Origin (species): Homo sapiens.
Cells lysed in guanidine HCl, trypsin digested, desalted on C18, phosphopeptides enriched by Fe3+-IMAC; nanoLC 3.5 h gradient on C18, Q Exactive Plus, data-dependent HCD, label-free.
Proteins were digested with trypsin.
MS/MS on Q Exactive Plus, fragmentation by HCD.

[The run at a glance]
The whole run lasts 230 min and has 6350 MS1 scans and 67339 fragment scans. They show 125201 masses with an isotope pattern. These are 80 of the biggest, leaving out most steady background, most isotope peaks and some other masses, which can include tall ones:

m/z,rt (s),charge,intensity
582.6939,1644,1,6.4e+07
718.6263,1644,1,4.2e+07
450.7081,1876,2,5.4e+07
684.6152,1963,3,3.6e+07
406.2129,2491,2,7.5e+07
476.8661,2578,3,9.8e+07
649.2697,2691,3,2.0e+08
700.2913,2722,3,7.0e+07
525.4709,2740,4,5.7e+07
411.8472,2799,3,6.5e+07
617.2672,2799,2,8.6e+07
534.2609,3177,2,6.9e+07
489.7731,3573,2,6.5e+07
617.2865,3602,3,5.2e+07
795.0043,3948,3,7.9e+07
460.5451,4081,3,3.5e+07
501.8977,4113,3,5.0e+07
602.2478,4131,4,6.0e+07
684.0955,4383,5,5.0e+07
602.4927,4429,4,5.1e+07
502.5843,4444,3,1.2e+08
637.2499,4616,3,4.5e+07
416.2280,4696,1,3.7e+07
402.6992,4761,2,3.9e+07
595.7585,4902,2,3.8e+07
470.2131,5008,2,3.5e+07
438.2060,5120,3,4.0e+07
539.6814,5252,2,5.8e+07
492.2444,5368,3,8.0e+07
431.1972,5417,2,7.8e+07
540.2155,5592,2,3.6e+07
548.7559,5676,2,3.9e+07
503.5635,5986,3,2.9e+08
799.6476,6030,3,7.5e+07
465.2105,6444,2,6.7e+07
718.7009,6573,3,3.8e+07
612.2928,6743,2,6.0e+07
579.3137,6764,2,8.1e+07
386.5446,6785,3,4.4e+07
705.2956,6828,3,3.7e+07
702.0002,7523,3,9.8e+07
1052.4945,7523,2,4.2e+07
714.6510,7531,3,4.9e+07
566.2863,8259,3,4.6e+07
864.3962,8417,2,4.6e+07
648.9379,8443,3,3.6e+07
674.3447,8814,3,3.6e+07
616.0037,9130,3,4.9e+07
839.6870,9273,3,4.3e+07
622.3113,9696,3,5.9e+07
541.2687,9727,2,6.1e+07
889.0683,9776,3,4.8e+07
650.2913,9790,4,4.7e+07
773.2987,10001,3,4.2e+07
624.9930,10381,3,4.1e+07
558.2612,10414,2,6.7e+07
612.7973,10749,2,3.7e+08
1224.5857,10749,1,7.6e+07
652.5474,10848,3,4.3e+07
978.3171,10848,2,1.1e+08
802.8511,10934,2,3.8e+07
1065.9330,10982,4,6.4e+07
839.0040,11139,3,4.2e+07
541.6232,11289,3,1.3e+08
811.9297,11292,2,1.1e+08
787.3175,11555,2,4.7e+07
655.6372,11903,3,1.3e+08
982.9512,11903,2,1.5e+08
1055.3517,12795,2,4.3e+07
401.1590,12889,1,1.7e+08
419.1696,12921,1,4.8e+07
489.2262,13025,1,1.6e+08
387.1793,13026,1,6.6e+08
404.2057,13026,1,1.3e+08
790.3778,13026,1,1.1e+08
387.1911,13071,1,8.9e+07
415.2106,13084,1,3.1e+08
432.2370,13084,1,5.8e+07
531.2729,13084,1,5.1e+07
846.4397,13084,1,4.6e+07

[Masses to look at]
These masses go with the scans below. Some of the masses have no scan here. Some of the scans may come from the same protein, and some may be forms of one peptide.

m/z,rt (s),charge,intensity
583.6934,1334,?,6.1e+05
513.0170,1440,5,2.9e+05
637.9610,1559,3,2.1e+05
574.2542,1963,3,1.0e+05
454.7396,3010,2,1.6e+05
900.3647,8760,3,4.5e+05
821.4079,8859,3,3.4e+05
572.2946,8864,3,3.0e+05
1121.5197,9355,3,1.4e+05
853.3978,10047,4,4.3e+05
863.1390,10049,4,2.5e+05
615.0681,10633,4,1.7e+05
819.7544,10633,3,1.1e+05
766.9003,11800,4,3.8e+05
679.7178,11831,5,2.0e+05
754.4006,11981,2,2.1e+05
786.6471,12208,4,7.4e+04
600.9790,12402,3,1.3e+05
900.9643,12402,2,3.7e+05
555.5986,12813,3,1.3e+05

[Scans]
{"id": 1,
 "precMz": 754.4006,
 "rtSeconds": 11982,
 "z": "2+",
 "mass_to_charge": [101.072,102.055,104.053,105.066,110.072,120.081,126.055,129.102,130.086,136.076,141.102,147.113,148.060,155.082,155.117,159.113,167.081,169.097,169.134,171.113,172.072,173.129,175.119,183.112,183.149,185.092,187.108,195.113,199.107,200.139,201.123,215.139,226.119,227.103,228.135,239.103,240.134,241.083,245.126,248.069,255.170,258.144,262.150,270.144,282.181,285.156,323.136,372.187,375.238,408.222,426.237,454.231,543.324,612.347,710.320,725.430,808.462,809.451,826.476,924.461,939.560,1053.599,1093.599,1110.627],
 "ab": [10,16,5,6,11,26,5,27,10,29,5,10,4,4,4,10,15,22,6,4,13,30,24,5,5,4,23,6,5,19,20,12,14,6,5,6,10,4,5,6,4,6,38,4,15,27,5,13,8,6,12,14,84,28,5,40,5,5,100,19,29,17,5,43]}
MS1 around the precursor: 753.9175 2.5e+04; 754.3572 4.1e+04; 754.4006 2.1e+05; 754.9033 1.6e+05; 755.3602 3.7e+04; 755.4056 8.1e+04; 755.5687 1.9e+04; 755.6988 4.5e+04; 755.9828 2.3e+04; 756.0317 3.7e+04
ID: VSIGNITLS[Phospho]PAISR (confidence 99%)
Protein: F-BAR domain only protein 2 (FCHO2, Q0JRZ9)
Assignments: [(826.476, "y8-H3PO4+"), (543.324, "y5+"), (1110.627, "y11-H3PO4+"), (725.430, "y7-H3PO4+"), (262.150, "y2+"), (173.129, "internal SI-CO"), (939.560, "y9-H3PO4+"), (612.347, "y6-H3PO4+"), (285.156, "internal IGN"), (175.119, "y1+"), (187.108, "b2+"), (169.097, "b2-H2O+"), (201.123, "internal SI"), (200.139, "internal NI-CO"), (924.461, "y8+"), (1053.599, "y10-H3PO4+"), (282.181, "b3-H2O+"), (454.231, "b5-NH3+"), (172.072, "internal GN"), (372.187, "internal SIGN"), (215.139, "internal IT"), (240.134, "internal SIG-H2O"), (159.113, "a2+"), (375.238, "y3+"), (258.144, "internal SIG"), (710.320, "y6+"), (228.135, "internal NI"), (245.126, "y2-NH3+"), (183.112, "internal SI-H2O"), (171.113, "internal IG")]

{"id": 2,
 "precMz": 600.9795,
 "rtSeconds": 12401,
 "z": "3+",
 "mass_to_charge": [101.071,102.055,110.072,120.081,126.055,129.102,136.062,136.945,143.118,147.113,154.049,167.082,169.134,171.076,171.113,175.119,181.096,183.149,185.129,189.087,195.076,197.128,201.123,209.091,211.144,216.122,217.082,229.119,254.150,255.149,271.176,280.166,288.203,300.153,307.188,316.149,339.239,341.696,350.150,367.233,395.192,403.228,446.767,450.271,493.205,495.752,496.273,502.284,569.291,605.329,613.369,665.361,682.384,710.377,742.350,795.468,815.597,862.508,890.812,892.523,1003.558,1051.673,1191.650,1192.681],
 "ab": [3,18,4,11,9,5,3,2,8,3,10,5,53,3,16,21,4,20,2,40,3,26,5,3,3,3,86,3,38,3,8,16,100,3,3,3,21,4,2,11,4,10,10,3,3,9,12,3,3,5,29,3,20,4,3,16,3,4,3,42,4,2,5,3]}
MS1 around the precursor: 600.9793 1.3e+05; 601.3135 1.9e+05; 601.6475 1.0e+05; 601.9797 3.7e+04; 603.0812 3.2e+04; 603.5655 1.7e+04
ID: SEVPVGLEPIS[Phospho]PLDLR (confidence 99%)
Protein: Histone deacetylase 9 (HDAC9, Q9UKV0)
Assignments: [(288.203, "y2+"), (217.082, "b2+"), (169.134, "internal VP-CO"), (892.523, "y8-H3PO4+"), (189.087, "a2+"), (254.150, "internal PVG"), (613.369, "y5+"), (197.128, "internal VP"), (175.119, "y1+"), (183.149, "internal PI-CO"), (682.384, "b7+"), (102.055, "imm E"), (795.468, "y7-H3PO4+"), (171.113, "internal GL"), (496.273, "internal PVGLE"), (367.233, "internal PVGL"), (403.228, "y3+"), (446.767, "y8-H3PO4++"), (495.752, "y8++"), (143.118, "internal GL-CO"), (271.176, "y2-NH3+"), (1191.650, "y11-H3PO4+"), (201.123, "internal EV-CO"), (341.696, "y6-H3PO4++"), (395.192, "b4-H2O+"), (1003.558, "b10-H2O+"), (300.153, "internal GLE"), (211.144, "internal PI"), (569.291, "b6+"), (316.149, "b3+"), (229.119, "internal EV"), (307.188, "y5++")]

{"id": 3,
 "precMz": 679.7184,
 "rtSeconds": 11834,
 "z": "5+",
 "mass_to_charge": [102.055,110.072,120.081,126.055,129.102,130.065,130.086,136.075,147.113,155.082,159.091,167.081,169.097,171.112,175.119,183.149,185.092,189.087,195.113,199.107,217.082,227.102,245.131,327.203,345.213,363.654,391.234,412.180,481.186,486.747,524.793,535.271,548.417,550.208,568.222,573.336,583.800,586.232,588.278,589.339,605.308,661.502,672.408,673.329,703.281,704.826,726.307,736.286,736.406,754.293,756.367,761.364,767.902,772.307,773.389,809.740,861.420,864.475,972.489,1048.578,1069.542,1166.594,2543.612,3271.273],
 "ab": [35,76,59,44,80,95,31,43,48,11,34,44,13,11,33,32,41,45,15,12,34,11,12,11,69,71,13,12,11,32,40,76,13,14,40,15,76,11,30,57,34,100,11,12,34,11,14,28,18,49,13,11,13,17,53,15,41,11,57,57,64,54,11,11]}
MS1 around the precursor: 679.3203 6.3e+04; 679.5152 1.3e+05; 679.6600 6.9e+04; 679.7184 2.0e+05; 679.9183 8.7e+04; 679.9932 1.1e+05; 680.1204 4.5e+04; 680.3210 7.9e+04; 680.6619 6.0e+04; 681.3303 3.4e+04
ID: EMTHSWPPPLT[Phospho]AIHT[Phospho]PSTAEPSKFPFPTK at M+2 (confidence 25%) / EMTHSWPPPLTAIHT[Phospho]PS[Phospho]TAEPSKFPFPTK at M+2 (confidence 25%) / EMTHSWPPPLT[Phospho]AIHTPS[Phospho]TAEPSKFPFPTK at M+2 (confidence 15%) / EMTHSWPPPLTAIHT[Phospho]PST[Phospho]AEPSKFPFPTK at M+2 (confidence 10%)
Protein: AF4/FMR2 family member 1 (AFF1, P51825), if the peptide is right
Assignments (first sequence): [(129.102, "y1-H2O+"), (110.072, "imm H"), (345.213, "y3+"), (120.081, "imm F"), (1048.578, "y9+"), (589.339, "y5+"), (754.293, "b6-H2O+"), (147.113, "y1+"), (568.222, "b5-H2O+"), (524.793, "y9++"), (102.055, "a1+"), (159.091, "imm W"), (130.086, "y1-NH3+"), (736.406, "y6+"), (772.307, "b6+"), (673.329, "internal PPLT[Phospho]AI"), (586.232, "b5+"), (327.203, "y3-H2O+"), (481.186, "b4-H2O+")]

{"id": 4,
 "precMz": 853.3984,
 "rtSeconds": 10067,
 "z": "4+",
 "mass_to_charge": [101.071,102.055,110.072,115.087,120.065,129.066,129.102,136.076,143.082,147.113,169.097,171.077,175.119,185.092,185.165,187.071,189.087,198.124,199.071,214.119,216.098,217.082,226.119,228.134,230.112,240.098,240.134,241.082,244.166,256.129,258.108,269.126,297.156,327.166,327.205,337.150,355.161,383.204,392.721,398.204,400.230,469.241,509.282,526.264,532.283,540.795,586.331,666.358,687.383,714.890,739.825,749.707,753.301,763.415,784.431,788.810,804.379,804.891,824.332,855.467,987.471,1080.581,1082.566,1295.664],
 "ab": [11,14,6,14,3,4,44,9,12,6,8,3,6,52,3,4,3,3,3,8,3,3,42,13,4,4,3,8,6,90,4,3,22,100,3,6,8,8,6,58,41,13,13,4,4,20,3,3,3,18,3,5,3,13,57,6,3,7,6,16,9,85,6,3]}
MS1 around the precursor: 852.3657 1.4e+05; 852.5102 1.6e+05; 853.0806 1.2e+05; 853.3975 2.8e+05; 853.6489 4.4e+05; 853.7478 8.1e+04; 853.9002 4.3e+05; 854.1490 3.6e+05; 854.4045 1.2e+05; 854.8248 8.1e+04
ID: [Acetyl]-AAAAAAGSGT[Phospho]PREEEGPAGEAAASQPQAPTSVPGAR (confidence 60%) / [Acetyl]-AAAAAAGS[Phospho]GTPREEEGPAGEAAASQPQAPTSVPGAR (confidence 25%)
Protein: DNA polymerase epsilon subunit 4 (POLE4, Q9NR33)
Assignments (first sequence): [(327.166, "b4+"), (256.129, "b3+"), (1080.581, "y11+"), (398.204, "b5+"), (784.431, "y8+"), (185.092, "b2+"), (226.119, "internal QP"), (400.230, "y4+"), (297.156, "internal PQA"), (540.795, "y11++"), (855.467, "y9+"), (102.055, "imm E"), (115.087, "internal AA-CO"), (469.241, "b6+"), (228.134, "a3+"), (143.082, "internal AA"), (101.071, "imm Q"), (169.097, "internal PA"), (214.119, "internal AAA"), (355.161, "internal EGPA"), (383.204, "y4-NH3+"), (175.119, "y1+"), (392.721, "y8++"), (258.108, "internal AGE"), (532.283, "y11-NH3++"), (526.264, "b7+"), (230.112, "internal AAS"), (129.066, "internal AG"), (187.071, "internal EG"), (240.098, "internal AGE-H2O"), (216.098, "internal SQ"), (171.077, "internal TS-H2O"), (586.331, "y6+"), (198.124, "internal QP-CO"), (189.087, "internal TS"), (1295.664, "y13+"), (687.383, "y7+")]

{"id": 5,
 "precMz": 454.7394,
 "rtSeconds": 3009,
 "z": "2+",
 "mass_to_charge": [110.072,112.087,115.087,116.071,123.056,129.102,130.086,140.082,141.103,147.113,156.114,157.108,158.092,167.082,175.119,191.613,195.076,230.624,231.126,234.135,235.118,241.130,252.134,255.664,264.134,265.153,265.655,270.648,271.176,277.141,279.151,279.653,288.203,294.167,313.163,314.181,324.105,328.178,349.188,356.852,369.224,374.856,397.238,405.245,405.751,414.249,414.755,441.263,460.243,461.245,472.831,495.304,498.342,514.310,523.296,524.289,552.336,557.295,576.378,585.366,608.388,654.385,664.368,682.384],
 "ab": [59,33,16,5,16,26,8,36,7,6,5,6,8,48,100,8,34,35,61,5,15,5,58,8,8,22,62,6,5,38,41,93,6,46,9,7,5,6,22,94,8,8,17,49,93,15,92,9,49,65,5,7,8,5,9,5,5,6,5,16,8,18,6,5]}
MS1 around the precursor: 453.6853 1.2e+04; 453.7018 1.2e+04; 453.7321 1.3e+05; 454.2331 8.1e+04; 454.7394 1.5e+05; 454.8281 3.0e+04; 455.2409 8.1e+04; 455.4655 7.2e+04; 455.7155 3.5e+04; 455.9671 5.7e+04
ID: RS[Phospho]SPLLR (confidence 85%) / RSS[Phospho]PLLR (confidence 10%)
Protein: Histone deacetylase 9 (HDAC9, Q9UKV0) (or a close relative)
Assignments (first sequence): [(175.119, "y1+"), (405.751, "precursor-H3PO4++"), (112.087, "imm R-NH3"), (654.385, "y6-H3PO4+"), (585.366, "y5+"), (523.296, "b5-H3PO4+"), (313.163, "b3-H3PO4+"), (498.342, "y4+"), (158.092, "y1-NH3+"), (157.108, "y1-H2O+"), (288.203, "y2+"), (324.105, "b2+"), (271.176, "y2-NH3+")]

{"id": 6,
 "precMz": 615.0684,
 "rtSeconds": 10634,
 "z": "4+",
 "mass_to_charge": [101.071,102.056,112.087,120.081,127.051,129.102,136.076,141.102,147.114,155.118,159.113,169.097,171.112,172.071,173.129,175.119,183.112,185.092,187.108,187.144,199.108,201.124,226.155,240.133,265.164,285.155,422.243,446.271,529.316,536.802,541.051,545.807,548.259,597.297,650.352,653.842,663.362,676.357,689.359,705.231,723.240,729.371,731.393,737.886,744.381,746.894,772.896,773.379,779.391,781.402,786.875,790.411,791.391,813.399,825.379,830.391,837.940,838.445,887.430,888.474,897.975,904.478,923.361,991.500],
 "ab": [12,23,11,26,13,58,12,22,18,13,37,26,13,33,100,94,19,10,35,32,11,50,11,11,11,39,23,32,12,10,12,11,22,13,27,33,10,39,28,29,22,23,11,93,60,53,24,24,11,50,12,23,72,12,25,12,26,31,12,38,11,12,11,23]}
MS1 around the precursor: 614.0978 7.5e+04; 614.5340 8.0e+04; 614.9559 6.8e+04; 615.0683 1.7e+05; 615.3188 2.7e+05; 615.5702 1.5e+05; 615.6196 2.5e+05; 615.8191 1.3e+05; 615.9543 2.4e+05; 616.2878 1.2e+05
ID: VSIGNITLSPAISRHS[Phospho]PVQMNR (confidence 90%) / VSIGNITLSPAIS[Phospho]RHSPVQMNR (confidence 10%)
Protein: F-BAR domain only protein 2 (FCHO2, Q0JRZ9)
Assignments (first sequence): [(175.119, "y1+"), (737.886, "y13-H3PO4++"), (744.381, "y6+"), (781.402, "y14-H3PO4++"), (285.155, "internal IGN"), (888.474, "y16-H3PO4++"), (159.113, "a2+"), (187.108, "b2+"), (653.842, "y11-H3PO4++"), (838.445, "y15-H3PO4++ M+1"), (689.359, "y12-H3PO4++"), (169.097, "b2-H2O+"), (837.940, "y15-H3PO4++"), (548.259, "y4+"), (597.297, "y10-H3PO4++"), (786.875, "y13++"), (813.399, "y7-H3PO4+"), (101.071, "imm Q"), (830.391, "y14++"), (112.087, "imm R-NH3")]

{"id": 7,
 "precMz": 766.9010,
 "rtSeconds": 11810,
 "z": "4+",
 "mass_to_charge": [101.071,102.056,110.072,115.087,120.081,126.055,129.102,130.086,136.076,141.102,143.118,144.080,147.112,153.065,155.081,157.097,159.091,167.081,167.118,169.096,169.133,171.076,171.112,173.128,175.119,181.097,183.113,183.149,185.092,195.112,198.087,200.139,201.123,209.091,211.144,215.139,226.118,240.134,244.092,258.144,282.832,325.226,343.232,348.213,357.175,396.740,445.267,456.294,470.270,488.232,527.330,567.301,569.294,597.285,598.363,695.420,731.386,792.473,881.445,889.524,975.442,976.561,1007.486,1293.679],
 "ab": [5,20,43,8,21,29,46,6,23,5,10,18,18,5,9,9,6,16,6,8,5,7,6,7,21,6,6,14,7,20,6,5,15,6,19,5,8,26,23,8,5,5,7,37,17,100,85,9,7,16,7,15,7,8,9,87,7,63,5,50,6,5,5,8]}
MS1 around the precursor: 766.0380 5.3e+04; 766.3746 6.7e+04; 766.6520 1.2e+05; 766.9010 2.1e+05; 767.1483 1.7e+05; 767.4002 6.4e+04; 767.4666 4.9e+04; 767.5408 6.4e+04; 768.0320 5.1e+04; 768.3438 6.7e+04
ID: LSGINEIPRPFS[Phospho]PPVTSNTSPPPAAPLAR at M+1 (confidence 75%) / LSGINEIPRPFSPPVTS[Phospho]NTSPPPAAPLAR at M+1 (confidence 5%)
Protein: F-BAR domain only protein 2 (FCHO2, Q0JRZ9)
Assignments (first sequence): [(396.740, "y8++"), (695.420, "y7+"), (445.267, "y9++"), (792.473, "y8+"), (889.524, "y9+"), (348.213, "y7++"), (240.134, "b3-H2O+"), (244.092, "internal NE"), (175.119, "y1+"), (120.081, "imm F"), (102.056, "imm E"), (195.112, "internal PP"), (211.144, "internal IP"), (357.175, "internal INE"), (167.081, "internal SP-H2O"), (201.123, "b2+"), (183.149, "internal IP-CO"), (143.118, "internal GI-CO"), (456.294, "y4+"), (157.097, "internal SP-CO"), (598.363, "y6+"), (258.144, "b3+"), (169.096, "internal PA"), (597.285, "b6-NH3+"), (527.330, "y5+"), (173.128, "a2+"), (185.092, "internal SP"), (731.386, "y15-NH3++"), (183.113, "b2-H2O+"), (167.118, "internal PP-CO"), (171.112, "internal GI"), (141.102, "internal PA-CO"), (976.561, "y10+")]

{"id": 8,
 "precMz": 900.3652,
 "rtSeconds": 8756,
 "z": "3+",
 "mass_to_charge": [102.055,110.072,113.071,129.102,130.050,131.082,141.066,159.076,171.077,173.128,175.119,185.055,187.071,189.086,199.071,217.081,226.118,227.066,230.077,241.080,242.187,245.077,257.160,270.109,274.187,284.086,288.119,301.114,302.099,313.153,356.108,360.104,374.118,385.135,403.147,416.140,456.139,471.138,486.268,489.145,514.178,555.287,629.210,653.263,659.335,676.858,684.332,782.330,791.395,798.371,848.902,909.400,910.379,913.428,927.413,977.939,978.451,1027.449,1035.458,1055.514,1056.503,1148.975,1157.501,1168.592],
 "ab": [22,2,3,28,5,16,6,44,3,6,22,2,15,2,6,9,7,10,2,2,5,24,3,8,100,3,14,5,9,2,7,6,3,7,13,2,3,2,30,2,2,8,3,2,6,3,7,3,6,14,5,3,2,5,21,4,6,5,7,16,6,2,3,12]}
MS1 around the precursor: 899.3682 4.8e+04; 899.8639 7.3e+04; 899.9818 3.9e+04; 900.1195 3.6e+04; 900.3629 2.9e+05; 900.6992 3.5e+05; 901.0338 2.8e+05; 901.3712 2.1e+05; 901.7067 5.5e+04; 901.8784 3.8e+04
ID: TGEDEDEEDNDALLKENES[Phospho]PDVR (confidence 99%)
Protein: THO complex subunit 1 (THOC1, Q96FV9)
Assignments: [(274.187, "y2+"), (159.076, "b2+"), (486.268, "y4+"), (245.077, "internal ED"), (175.119, "y1+"), (102.055, "imm E"), (927.413, "y8-H3PO4+"), (131.082, "a2+"), (1055.514, "y9-H3PO4+"), (187.071, "internal GE"), (288.119, "b3+"), (798.371, "y7-H3PO4+"), (403.147, "b4+"), (1168.592, "y10-H3PO4+"), (227.066, "internal ED-H2O"), (302.099, "internal GED"), (217.081, "internal ED-CO"), (270.109, "b3-H2O+"), (555.287, "y5-H3PO4+"), (385.135, "b4-H2O+"), (356.108, "internal EDE-H2O"), (1035.458, "y18-H3PO4++"), (684.332, "y6-H3PO4+"), (791.395, "y14-H3PO4++"), (141.066, "b2-H2O+"), (360.104, "internal DED"), (301.114, "internal NDA"), (242.187, "internal LK"), (913.428, "y16-H3PO4++"), (257.160, "y2-NH3+"), (284.086, "internal GED-H2O"), (629.210, "b6-H2O+"), (676.858, "y12-H3PO4++"), (374.118, "internal EDE"), (1157.501, "y20-H3PO4++"), (230.077, "internal DN"), (514.178, "b5-H2O+"), (1148.975, "y19++"), (489.145, "internal EDED"), (416.140, "internal DNDA"), (653.263, "y5+")]

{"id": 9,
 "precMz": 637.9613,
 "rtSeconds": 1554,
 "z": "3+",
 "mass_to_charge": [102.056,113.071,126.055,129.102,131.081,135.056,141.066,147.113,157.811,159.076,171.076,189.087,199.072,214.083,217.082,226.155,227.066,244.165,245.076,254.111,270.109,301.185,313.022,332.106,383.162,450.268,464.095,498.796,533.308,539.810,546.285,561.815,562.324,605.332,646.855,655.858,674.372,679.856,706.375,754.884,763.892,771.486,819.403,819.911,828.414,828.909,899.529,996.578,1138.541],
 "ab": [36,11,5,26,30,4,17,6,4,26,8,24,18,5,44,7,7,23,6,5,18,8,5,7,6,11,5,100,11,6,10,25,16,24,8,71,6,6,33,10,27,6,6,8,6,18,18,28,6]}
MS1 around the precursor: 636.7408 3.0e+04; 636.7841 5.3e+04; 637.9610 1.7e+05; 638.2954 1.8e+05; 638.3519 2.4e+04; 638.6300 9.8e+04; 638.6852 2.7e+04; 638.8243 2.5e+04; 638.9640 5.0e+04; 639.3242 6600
ID: ASEDTTSGS[Phospho]PPKKSSAGPK (confidence 98%)
Protein: Apoptosis inhibitor 5 (API5, Q9BZZ5)
Assignments: [(498.796, "y10++"), (655.858, "y14-H3PO4++"), (217.082, "internal SE"), (102.056, "imm E"), (706.375, "y15-H3PO4++"), (131.081, "a2+"), (996.578, "y10+"), (763.892, "y16-H3PO4++"), (159.076, "b2+"), (129.102, "y1-H2O+"), (561.815, "y12-H3PO4++"), (605.332, "y13-H3PO4++"), (189.087, "internal TS"), (244.165, "y2+"), (899.529, "y9+"), (199.072, "internal SE-H2O"), (270.109, "b3-H2O+"), (141.066, "b2-H2O+"), (450.268, "y9++"), (533.308, "y11-H3PO4++"), (546.285, "y6+"), (301.185, "y3+"), (171.076, "internal TS-H2O"), (226.155, "y2-H2O+"), (227.066, "internal ED-H2O"), (332.106, "internal SED"), (828.414, "y17-H3PO4++"), (147.113, "y1+"), (245.076, "internal ED"), (674.372, "y7+")]

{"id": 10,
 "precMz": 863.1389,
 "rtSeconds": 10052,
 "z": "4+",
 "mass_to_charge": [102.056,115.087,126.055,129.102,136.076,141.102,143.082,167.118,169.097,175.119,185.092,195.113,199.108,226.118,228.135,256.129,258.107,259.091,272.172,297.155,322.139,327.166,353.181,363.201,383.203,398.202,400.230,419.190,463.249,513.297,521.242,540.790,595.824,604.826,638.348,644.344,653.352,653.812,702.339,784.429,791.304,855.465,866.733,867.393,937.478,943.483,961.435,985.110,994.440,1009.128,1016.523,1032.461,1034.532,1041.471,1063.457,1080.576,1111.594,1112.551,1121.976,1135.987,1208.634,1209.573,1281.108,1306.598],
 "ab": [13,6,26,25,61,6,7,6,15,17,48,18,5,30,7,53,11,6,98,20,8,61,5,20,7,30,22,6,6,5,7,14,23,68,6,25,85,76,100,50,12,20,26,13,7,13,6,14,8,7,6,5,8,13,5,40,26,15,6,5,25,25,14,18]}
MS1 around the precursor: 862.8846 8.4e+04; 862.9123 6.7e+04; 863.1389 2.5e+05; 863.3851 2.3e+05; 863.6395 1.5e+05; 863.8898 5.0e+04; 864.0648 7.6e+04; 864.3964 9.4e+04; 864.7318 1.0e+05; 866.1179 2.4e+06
ID: AAAAAAGS[Phospho]GT[Phospho]PREEEGPAGEAAASQPQAPTSVPGAR at M+1 (confidence 55%)
Protein: DNA polymerase epsilon subunit 4 (POLE4, Q9NR33), if the peptide is right
Assignments: [(604.826, "y12++"), (784.429, "y8+"), (1080.576, "y11+"), (398.202, "internal QAPT"), (226.118, "internal GPA"), (1208.634, "y12+"), (595.824, "y12-H2O++"), (400.230, "y4+"), (855.465, "y9+"), (297.155, "internal PQA"), (175.119, "y1+"), (540.790, "y11++"), (102.056, "imm E"), (791.304, "b10-H3PO4+"), (258.107, "internal AGE"), (383.203, "y4-NH3+"), (143.082, "b2+"), (115.087, "a2+"), (1135.987, "b25-H3PO4++")]

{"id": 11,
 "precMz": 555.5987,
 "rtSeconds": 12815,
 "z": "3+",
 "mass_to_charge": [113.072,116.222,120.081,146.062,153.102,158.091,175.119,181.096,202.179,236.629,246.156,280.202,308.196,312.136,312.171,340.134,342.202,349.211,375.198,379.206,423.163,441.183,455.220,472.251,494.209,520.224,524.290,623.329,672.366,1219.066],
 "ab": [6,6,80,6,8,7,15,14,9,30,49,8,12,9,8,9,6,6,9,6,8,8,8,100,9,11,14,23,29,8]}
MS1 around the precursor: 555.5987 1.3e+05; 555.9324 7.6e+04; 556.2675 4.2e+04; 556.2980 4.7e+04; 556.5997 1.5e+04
ID: [Acetyl]-MS[Phospho]PTPPLFSLPEAR (confidence 70%) / [Acetyl]-MSPT[Phospho]PPLFSLPEAR (confidence 25%)
Protein: THO complex subunit 1 (THOC1, Q96FV9)
Assignments (first sequence): [(472.251, "y4+"), (120.081, "imm F"), (246.156, "y2+"), (236.629, "y4++"), (672.366, "y6+"), (175.119, "y1+"), (308.196, "internal PPL"), (340.134, "b3-H3PO4+"), (375.198, "y3+"), (455.220, "y4-NH3+"), (441.183, "b4-H3PO4+"), (158.091, "y1-NH3+"), (146.062, "a1+")]

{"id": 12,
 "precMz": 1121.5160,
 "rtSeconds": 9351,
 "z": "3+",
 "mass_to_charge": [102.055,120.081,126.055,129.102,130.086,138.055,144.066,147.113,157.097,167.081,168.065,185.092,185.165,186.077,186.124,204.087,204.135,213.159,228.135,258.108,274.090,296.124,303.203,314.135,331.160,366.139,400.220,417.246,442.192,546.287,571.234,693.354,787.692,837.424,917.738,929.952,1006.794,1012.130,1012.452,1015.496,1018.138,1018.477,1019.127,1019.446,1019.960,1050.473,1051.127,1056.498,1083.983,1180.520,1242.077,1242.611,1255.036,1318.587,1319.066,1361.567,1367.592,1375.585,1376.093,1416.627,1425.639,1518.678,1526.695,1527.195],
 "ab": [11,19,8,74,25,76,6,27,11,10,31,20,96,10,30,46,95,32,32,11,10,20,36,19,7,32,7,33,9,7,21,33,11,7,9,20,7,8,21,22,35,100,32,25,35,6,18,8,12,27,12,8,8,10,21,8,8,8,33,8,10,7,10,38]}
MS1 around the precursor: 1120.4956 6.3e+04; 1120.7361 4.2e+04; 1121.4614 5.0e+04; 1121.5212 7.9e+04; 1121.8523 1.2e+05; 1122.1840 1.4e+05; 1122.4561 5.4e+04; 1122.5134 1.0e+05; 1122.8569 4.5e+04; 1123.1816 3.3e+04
ID: VLPSEQESTKKPYRIES[Phospho]DEEEDFENVGK (confidence 75%) / VLPSEQES[Phospho]TKKPYRIESDEEEDFENVGK (confidence 5%) / VLPS[Phospho]EQESTKKPYRIESDEEEDFENVGK (confidence 5%)
Protein: Remodeling and spacing factor 1 (RSF1, Q96T23)
Assignments (first sequence): [(1018.477, "b17-NH3++"), (185.165, "a2+"), (204.135, "y2+"), (129.102, "y1-H2O+"), (303.203, "y3+"), (417.246, "y4+"), (693.354, "y6+"), (213.159, "b2+"), (186.124, "y2-H2O+"), (147.113, "y1+"), (130.086, "y1-NH3+"), (1019.446, "y17-H3PO4++"), (571.234, "internal PSEQE"), (296.124, "internal PSE-H2O"), (314.135, "internal PSE"), (120.081, "imm F"), (102.055, "imm E"), (1526.695, "y26-H3PO4++"), (442.192, "internal PSEQ"), (546.287, "y5+"), (400.220, "y4-NH3+")]

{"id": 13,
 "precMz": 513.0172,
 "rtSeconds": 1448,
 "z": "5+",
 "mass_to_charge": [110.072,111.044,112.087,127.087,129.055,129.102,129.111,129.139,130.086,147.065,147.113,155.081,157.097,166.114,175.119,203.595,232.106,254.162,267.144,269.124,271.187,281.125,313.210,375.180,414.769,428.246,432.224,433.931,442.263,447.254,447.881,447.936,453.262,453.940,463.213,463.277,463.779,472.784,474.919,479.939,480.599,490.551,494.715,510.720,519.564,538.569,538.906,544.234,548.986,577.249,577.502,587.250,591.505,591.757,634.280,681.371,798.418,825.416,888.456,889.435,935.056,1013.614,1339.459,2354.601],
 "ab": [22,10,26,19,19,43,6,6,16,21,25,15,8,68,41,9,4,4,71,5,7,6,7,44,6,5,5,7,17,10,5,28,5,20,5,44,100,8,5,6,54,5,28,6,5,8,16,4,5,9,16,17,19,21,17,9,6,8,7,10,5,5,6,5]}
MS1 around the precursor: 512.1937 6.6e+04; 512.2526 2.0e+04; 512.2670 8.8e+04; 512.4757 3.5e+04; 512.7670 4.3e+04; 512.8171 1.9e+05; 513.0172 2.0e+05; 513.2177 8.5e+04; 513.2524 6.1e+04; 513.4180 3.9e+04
ID: VGPGNHGT[Phospho]EGSGGERHSDTDSDRR at M+1 (confidence 30%) / VGPGNHGTEGS[Phospho]GGERHSDTDSDRR at M+1 (confidence 25%) / VGPGNHGTEGSGGERHS[Phospho]DTDSDRR at M+1 (confidence 5%)
Protein: Translocation protein SEC62 (SEC62, Q99442), if the peptide is right
Assignments (first sequence): [(267.144, "y4++"), (166.114, "y2++"), (375.180, "y6++"), (129.102, "a2+"), (175.119, "y1+"), (112.087, "imm R-NH3"), (110.072, "imm H"), (157.097, "b2+"), (313.210, "y2-H2O+"), (269.124, "internal PGN")]

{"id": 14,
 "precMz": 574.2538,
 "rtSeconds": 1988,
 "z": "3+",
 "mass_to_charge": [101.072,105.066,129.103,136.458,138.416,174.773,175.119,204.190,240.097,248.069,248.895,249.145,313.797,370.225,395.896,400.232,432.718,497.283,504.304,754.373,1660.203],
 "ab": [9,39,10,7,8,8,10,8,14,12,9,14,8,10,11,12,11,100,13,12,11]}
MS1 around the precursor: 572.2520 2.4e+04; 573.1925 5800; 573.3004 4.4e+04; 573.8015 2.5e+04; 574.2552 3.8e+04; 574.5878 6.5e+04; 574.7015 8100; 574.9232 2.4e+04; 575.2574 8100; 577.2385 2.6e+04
ID: SC[Carbamidomethyl]QKS[Phospho]PAQQEPPQR (confidence 90%)
Protein: AF4/FMR2 family member 1 (AFF1, P51825)
Assignments: [(497.283, "y4+"), (249.145, "y4++"), (400.232, "y3+"), (248.069, "b2+"), (432.718, "y7-H2O++"), (175.119, "y1+"), (101.072, "imm Q")]

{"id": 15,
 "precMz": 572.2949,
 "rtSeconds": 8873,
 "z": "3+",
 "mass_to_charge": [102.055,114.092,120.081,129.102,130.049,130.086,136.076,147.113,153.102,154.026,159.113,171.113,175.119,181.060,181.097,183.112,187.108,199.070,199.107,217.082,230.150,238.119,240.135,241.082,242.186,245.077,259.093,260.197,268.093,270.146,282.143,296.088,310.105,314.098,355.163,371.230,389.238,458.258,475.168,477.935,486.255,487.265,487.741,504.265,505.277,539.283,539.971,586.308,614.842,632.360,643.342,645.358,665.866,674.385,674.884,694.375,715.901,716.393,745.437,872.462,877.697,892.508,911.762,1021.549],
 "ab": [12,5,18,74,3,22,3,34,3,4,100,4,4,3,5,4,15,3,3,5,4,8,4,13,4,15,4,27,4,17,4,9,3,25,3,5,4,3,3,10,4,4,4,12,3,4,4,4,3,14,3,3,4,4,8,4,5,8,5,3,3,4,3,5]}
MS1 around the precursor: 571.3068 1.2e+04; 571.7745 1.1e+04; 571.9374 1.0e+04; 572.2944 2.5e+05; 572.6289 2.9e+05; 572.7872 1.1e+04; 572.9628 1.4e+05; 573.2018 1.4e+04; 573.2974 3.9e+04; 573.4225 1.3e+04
ID: SVT[Phospho]PTKEFLKDEIK (confidence 99%)
Protein: Remodeling and spacing factor 1 (RSF1, Q96T23)
Assignments: [(159.113, "a2+"), (129.102, "y1-H2O+"), (147.113, "y1+"), (260.197, "y2+"), (130.086, "y1-NH3+"), (120.081, "imm F"), (270.146, "b3-H3PO4+"), (245.077, "internal DE"), (187.108, "b2+"), (632.360, "y5+"), (504.265, "y4+"), (102.055, "imm E"), (716.393, "internal PTKEFL"), (715.901, "y12-H3PO4++"), (1021.549, "y8+"), (745.437, "y6+"), (181.097, "internal PT-H2O"), (371.230, "y3-H2O+"), (217.082, "internal DE-CO"), (892.508, "y7+"), (674.385, "y11++"), (171.113, "internal PT-CO"), (486.255, "y4-H2O+"), (242.186, "y2-H2O+"), (230.150, "internal TK"), (665.866, "y11-NH3++"), (389.238, "y3+"), (199.107, "internal PT"), (614.842, "b11-H3PO4++"), (872.462, "b8-H3PO4+")]

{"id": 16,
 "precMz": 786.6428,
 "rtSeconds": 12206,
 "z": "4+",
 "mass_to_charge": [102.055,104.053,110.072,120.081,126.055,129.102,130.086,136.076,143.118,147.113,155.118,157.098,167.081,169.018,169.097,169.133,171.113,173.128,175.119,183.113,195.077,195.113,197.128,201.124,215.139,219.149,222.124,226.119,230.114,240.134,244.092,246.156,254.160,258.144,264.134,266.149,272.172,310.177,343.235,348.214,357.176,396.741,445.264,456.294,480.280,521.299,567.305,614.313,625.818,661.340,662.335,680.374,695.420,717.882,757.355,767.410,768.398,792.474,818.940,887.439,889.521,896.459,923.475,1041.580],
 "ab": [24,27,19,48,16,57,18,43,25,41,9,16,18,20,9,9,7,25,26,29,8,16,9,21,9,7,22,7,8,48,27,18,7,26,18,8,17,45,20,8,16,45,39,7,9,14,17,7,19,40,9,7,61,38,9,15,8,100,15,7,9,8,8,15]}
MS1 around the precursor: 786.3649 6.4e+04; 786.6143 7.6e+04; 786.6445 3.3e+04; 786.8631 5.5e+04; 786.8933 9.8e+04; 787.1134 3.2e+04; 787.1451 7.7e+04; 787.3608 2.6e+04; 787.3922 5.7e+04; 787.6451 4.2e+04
ID: LSGINEIPRPFS[Phospho]PPVTSNTS[Phospho]PPPAAPLAR (confidence 30%) / LSGINEIPRPFS[Phospho]PPVTS[Phospho]NTSPPPAAPLAR (confidence 25%) / LSGINEIPRPFS[Phospho]PPVT[Phospho]SNTSPPPAAPLAR (confidence 15%) / LSGINEIPRPFS[Phospho]PPVTSNT[Phospho]SPPPAAPLAR (confidence 10%)
Protein: F-BAR domain only protein 2 (FCHO2, Q0JRZ9), if the peptide is right
Assignments (first sequence): [(792.474, "y8+"), (695.420, "y7+"), (120.081, "imm F"), (240.134, "b3-H2O+"), (396.741, "y8++"), (445.264, "y9++"), (183.113, "b2-H2O+"), (175.119, "y1+"), (258.144, "b3+"), (173.128, "a2+"), (102.055, "imm E"), (201.124, "b2+"), (246.156, "y2+"), (357.176, "internal INE"), (889.521, "y9+"), (348.214, "y7++"), (266.149, "internal PPA"), (614.313, "b6+"), (456.294, "y4+")]

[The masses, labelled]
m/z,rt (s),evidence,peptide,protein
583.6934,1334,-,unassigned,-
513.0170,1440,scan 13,VGPGNHGT[Phospho]EGSGGERHSDTDSDRR at M+1 (only a guess),"SEC62, if the peptide is right"
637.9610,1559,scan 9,ASEDTTSGS[Phospho]PPKKSSAGPK,API5
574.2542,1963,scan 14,SC[Carbamidomethyl]QKS[Phospho]PAQQEPPQR,AFF1
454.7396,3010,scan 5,RS[Phospho]SPLLR (site uncertain),HDAC9 (or a close relative)
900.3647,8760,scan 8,TGEDEDEEDNDALLKENES[Phospho]PDVR,THOC1
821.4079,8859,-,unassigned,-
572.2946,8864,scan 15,SVT[Phospho]PTKEFLKDEIK,RSF1
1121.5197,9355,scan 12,VLPSEQESTKKPYRIES[Phospho]DEEEDFENVGK (site uncertain),RSF1
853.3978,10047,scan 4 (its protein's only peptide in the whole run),[Acetyl]-AAAAAAGSGT[Phospho]PREEEGPAGEAAASQPQAPTSVPGAR (site uncertain),POLE4 (rests on one peptide)
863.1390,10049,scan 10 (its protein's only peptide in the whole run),AAAAAAGS[Phospho]GT[Phospho]PREEEGPAGEAAASQPQAPTSVPGAR at M+1 (uncertain),"POLE4, if the peptide is right (rests on one peptide)"
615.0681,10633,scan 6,VSIGNITLSPAISRHS[Phospho]PVQMNR (site uncertain),FCHO2
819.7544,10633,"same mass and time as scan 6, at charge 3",VSIGNITLSPAISRHS[Phospho]PVQMNR (site uncertain),FCHO2
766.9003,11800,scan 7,LSGINEIPRPFS[Phospho]PPVTSNTSPPPAAPLAR at M+1 (site uncertain),FCHO2
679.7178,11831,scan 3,EMTHSWPPPLT[Phospho]AIHT[Phospho]PSTAEPSKFPFPTK at M+2 (only a guess),"AFF1, if the peptide is right"
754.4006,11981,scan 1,VSIGNITLS[Phospho]PAISR,FCHO2
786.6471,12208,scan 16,LSGINEIPRPFS[Phospho]PPVTSNTS[Phospho]PPPAAPLAR (only a guess),"FCHO2, if the peptide is right"
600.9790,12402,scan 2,SEVPVGLEPIS[Phospho]PLDLR,HDAC9
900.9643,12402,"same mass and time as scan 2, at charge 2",SEVPVGLEPIS[Phospho]PLDLR,HDAC9
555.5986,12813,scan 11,[Acetyl]-MS[Phospho]PTPPLFSLPEAR (site uncertain),THOC1

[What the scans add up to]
- Scans 1, 6 and 7: 3 peptides of F-BAR domain only protein 2 (FCHO2, Q0JRZ9). These scans cover residues 379-400 and 477-505 of its 810 residues. Scan 16 may belong here too.
- Scans 2 and 5: 2 peptides of Histone deacetylase 9 (HDAC9, Q9UKV0). These scans cover residues 12-27 and 238-244 of its 1011 residues. 1 of the peptides could also come from a close relative.
- Scans 8 and 11: 2 peptides of THO complex subunit 1 (THOC1, Q96FV9). These scans cover residues 1-14 and 542-564 of its 657 residues.
- Scans 12 and 15: 2 peptides of Remodeling and spacing factor 1 (RSF1, Q96T23). These scans cover residues 406-419 and 1329-1356 of its 1441 residues.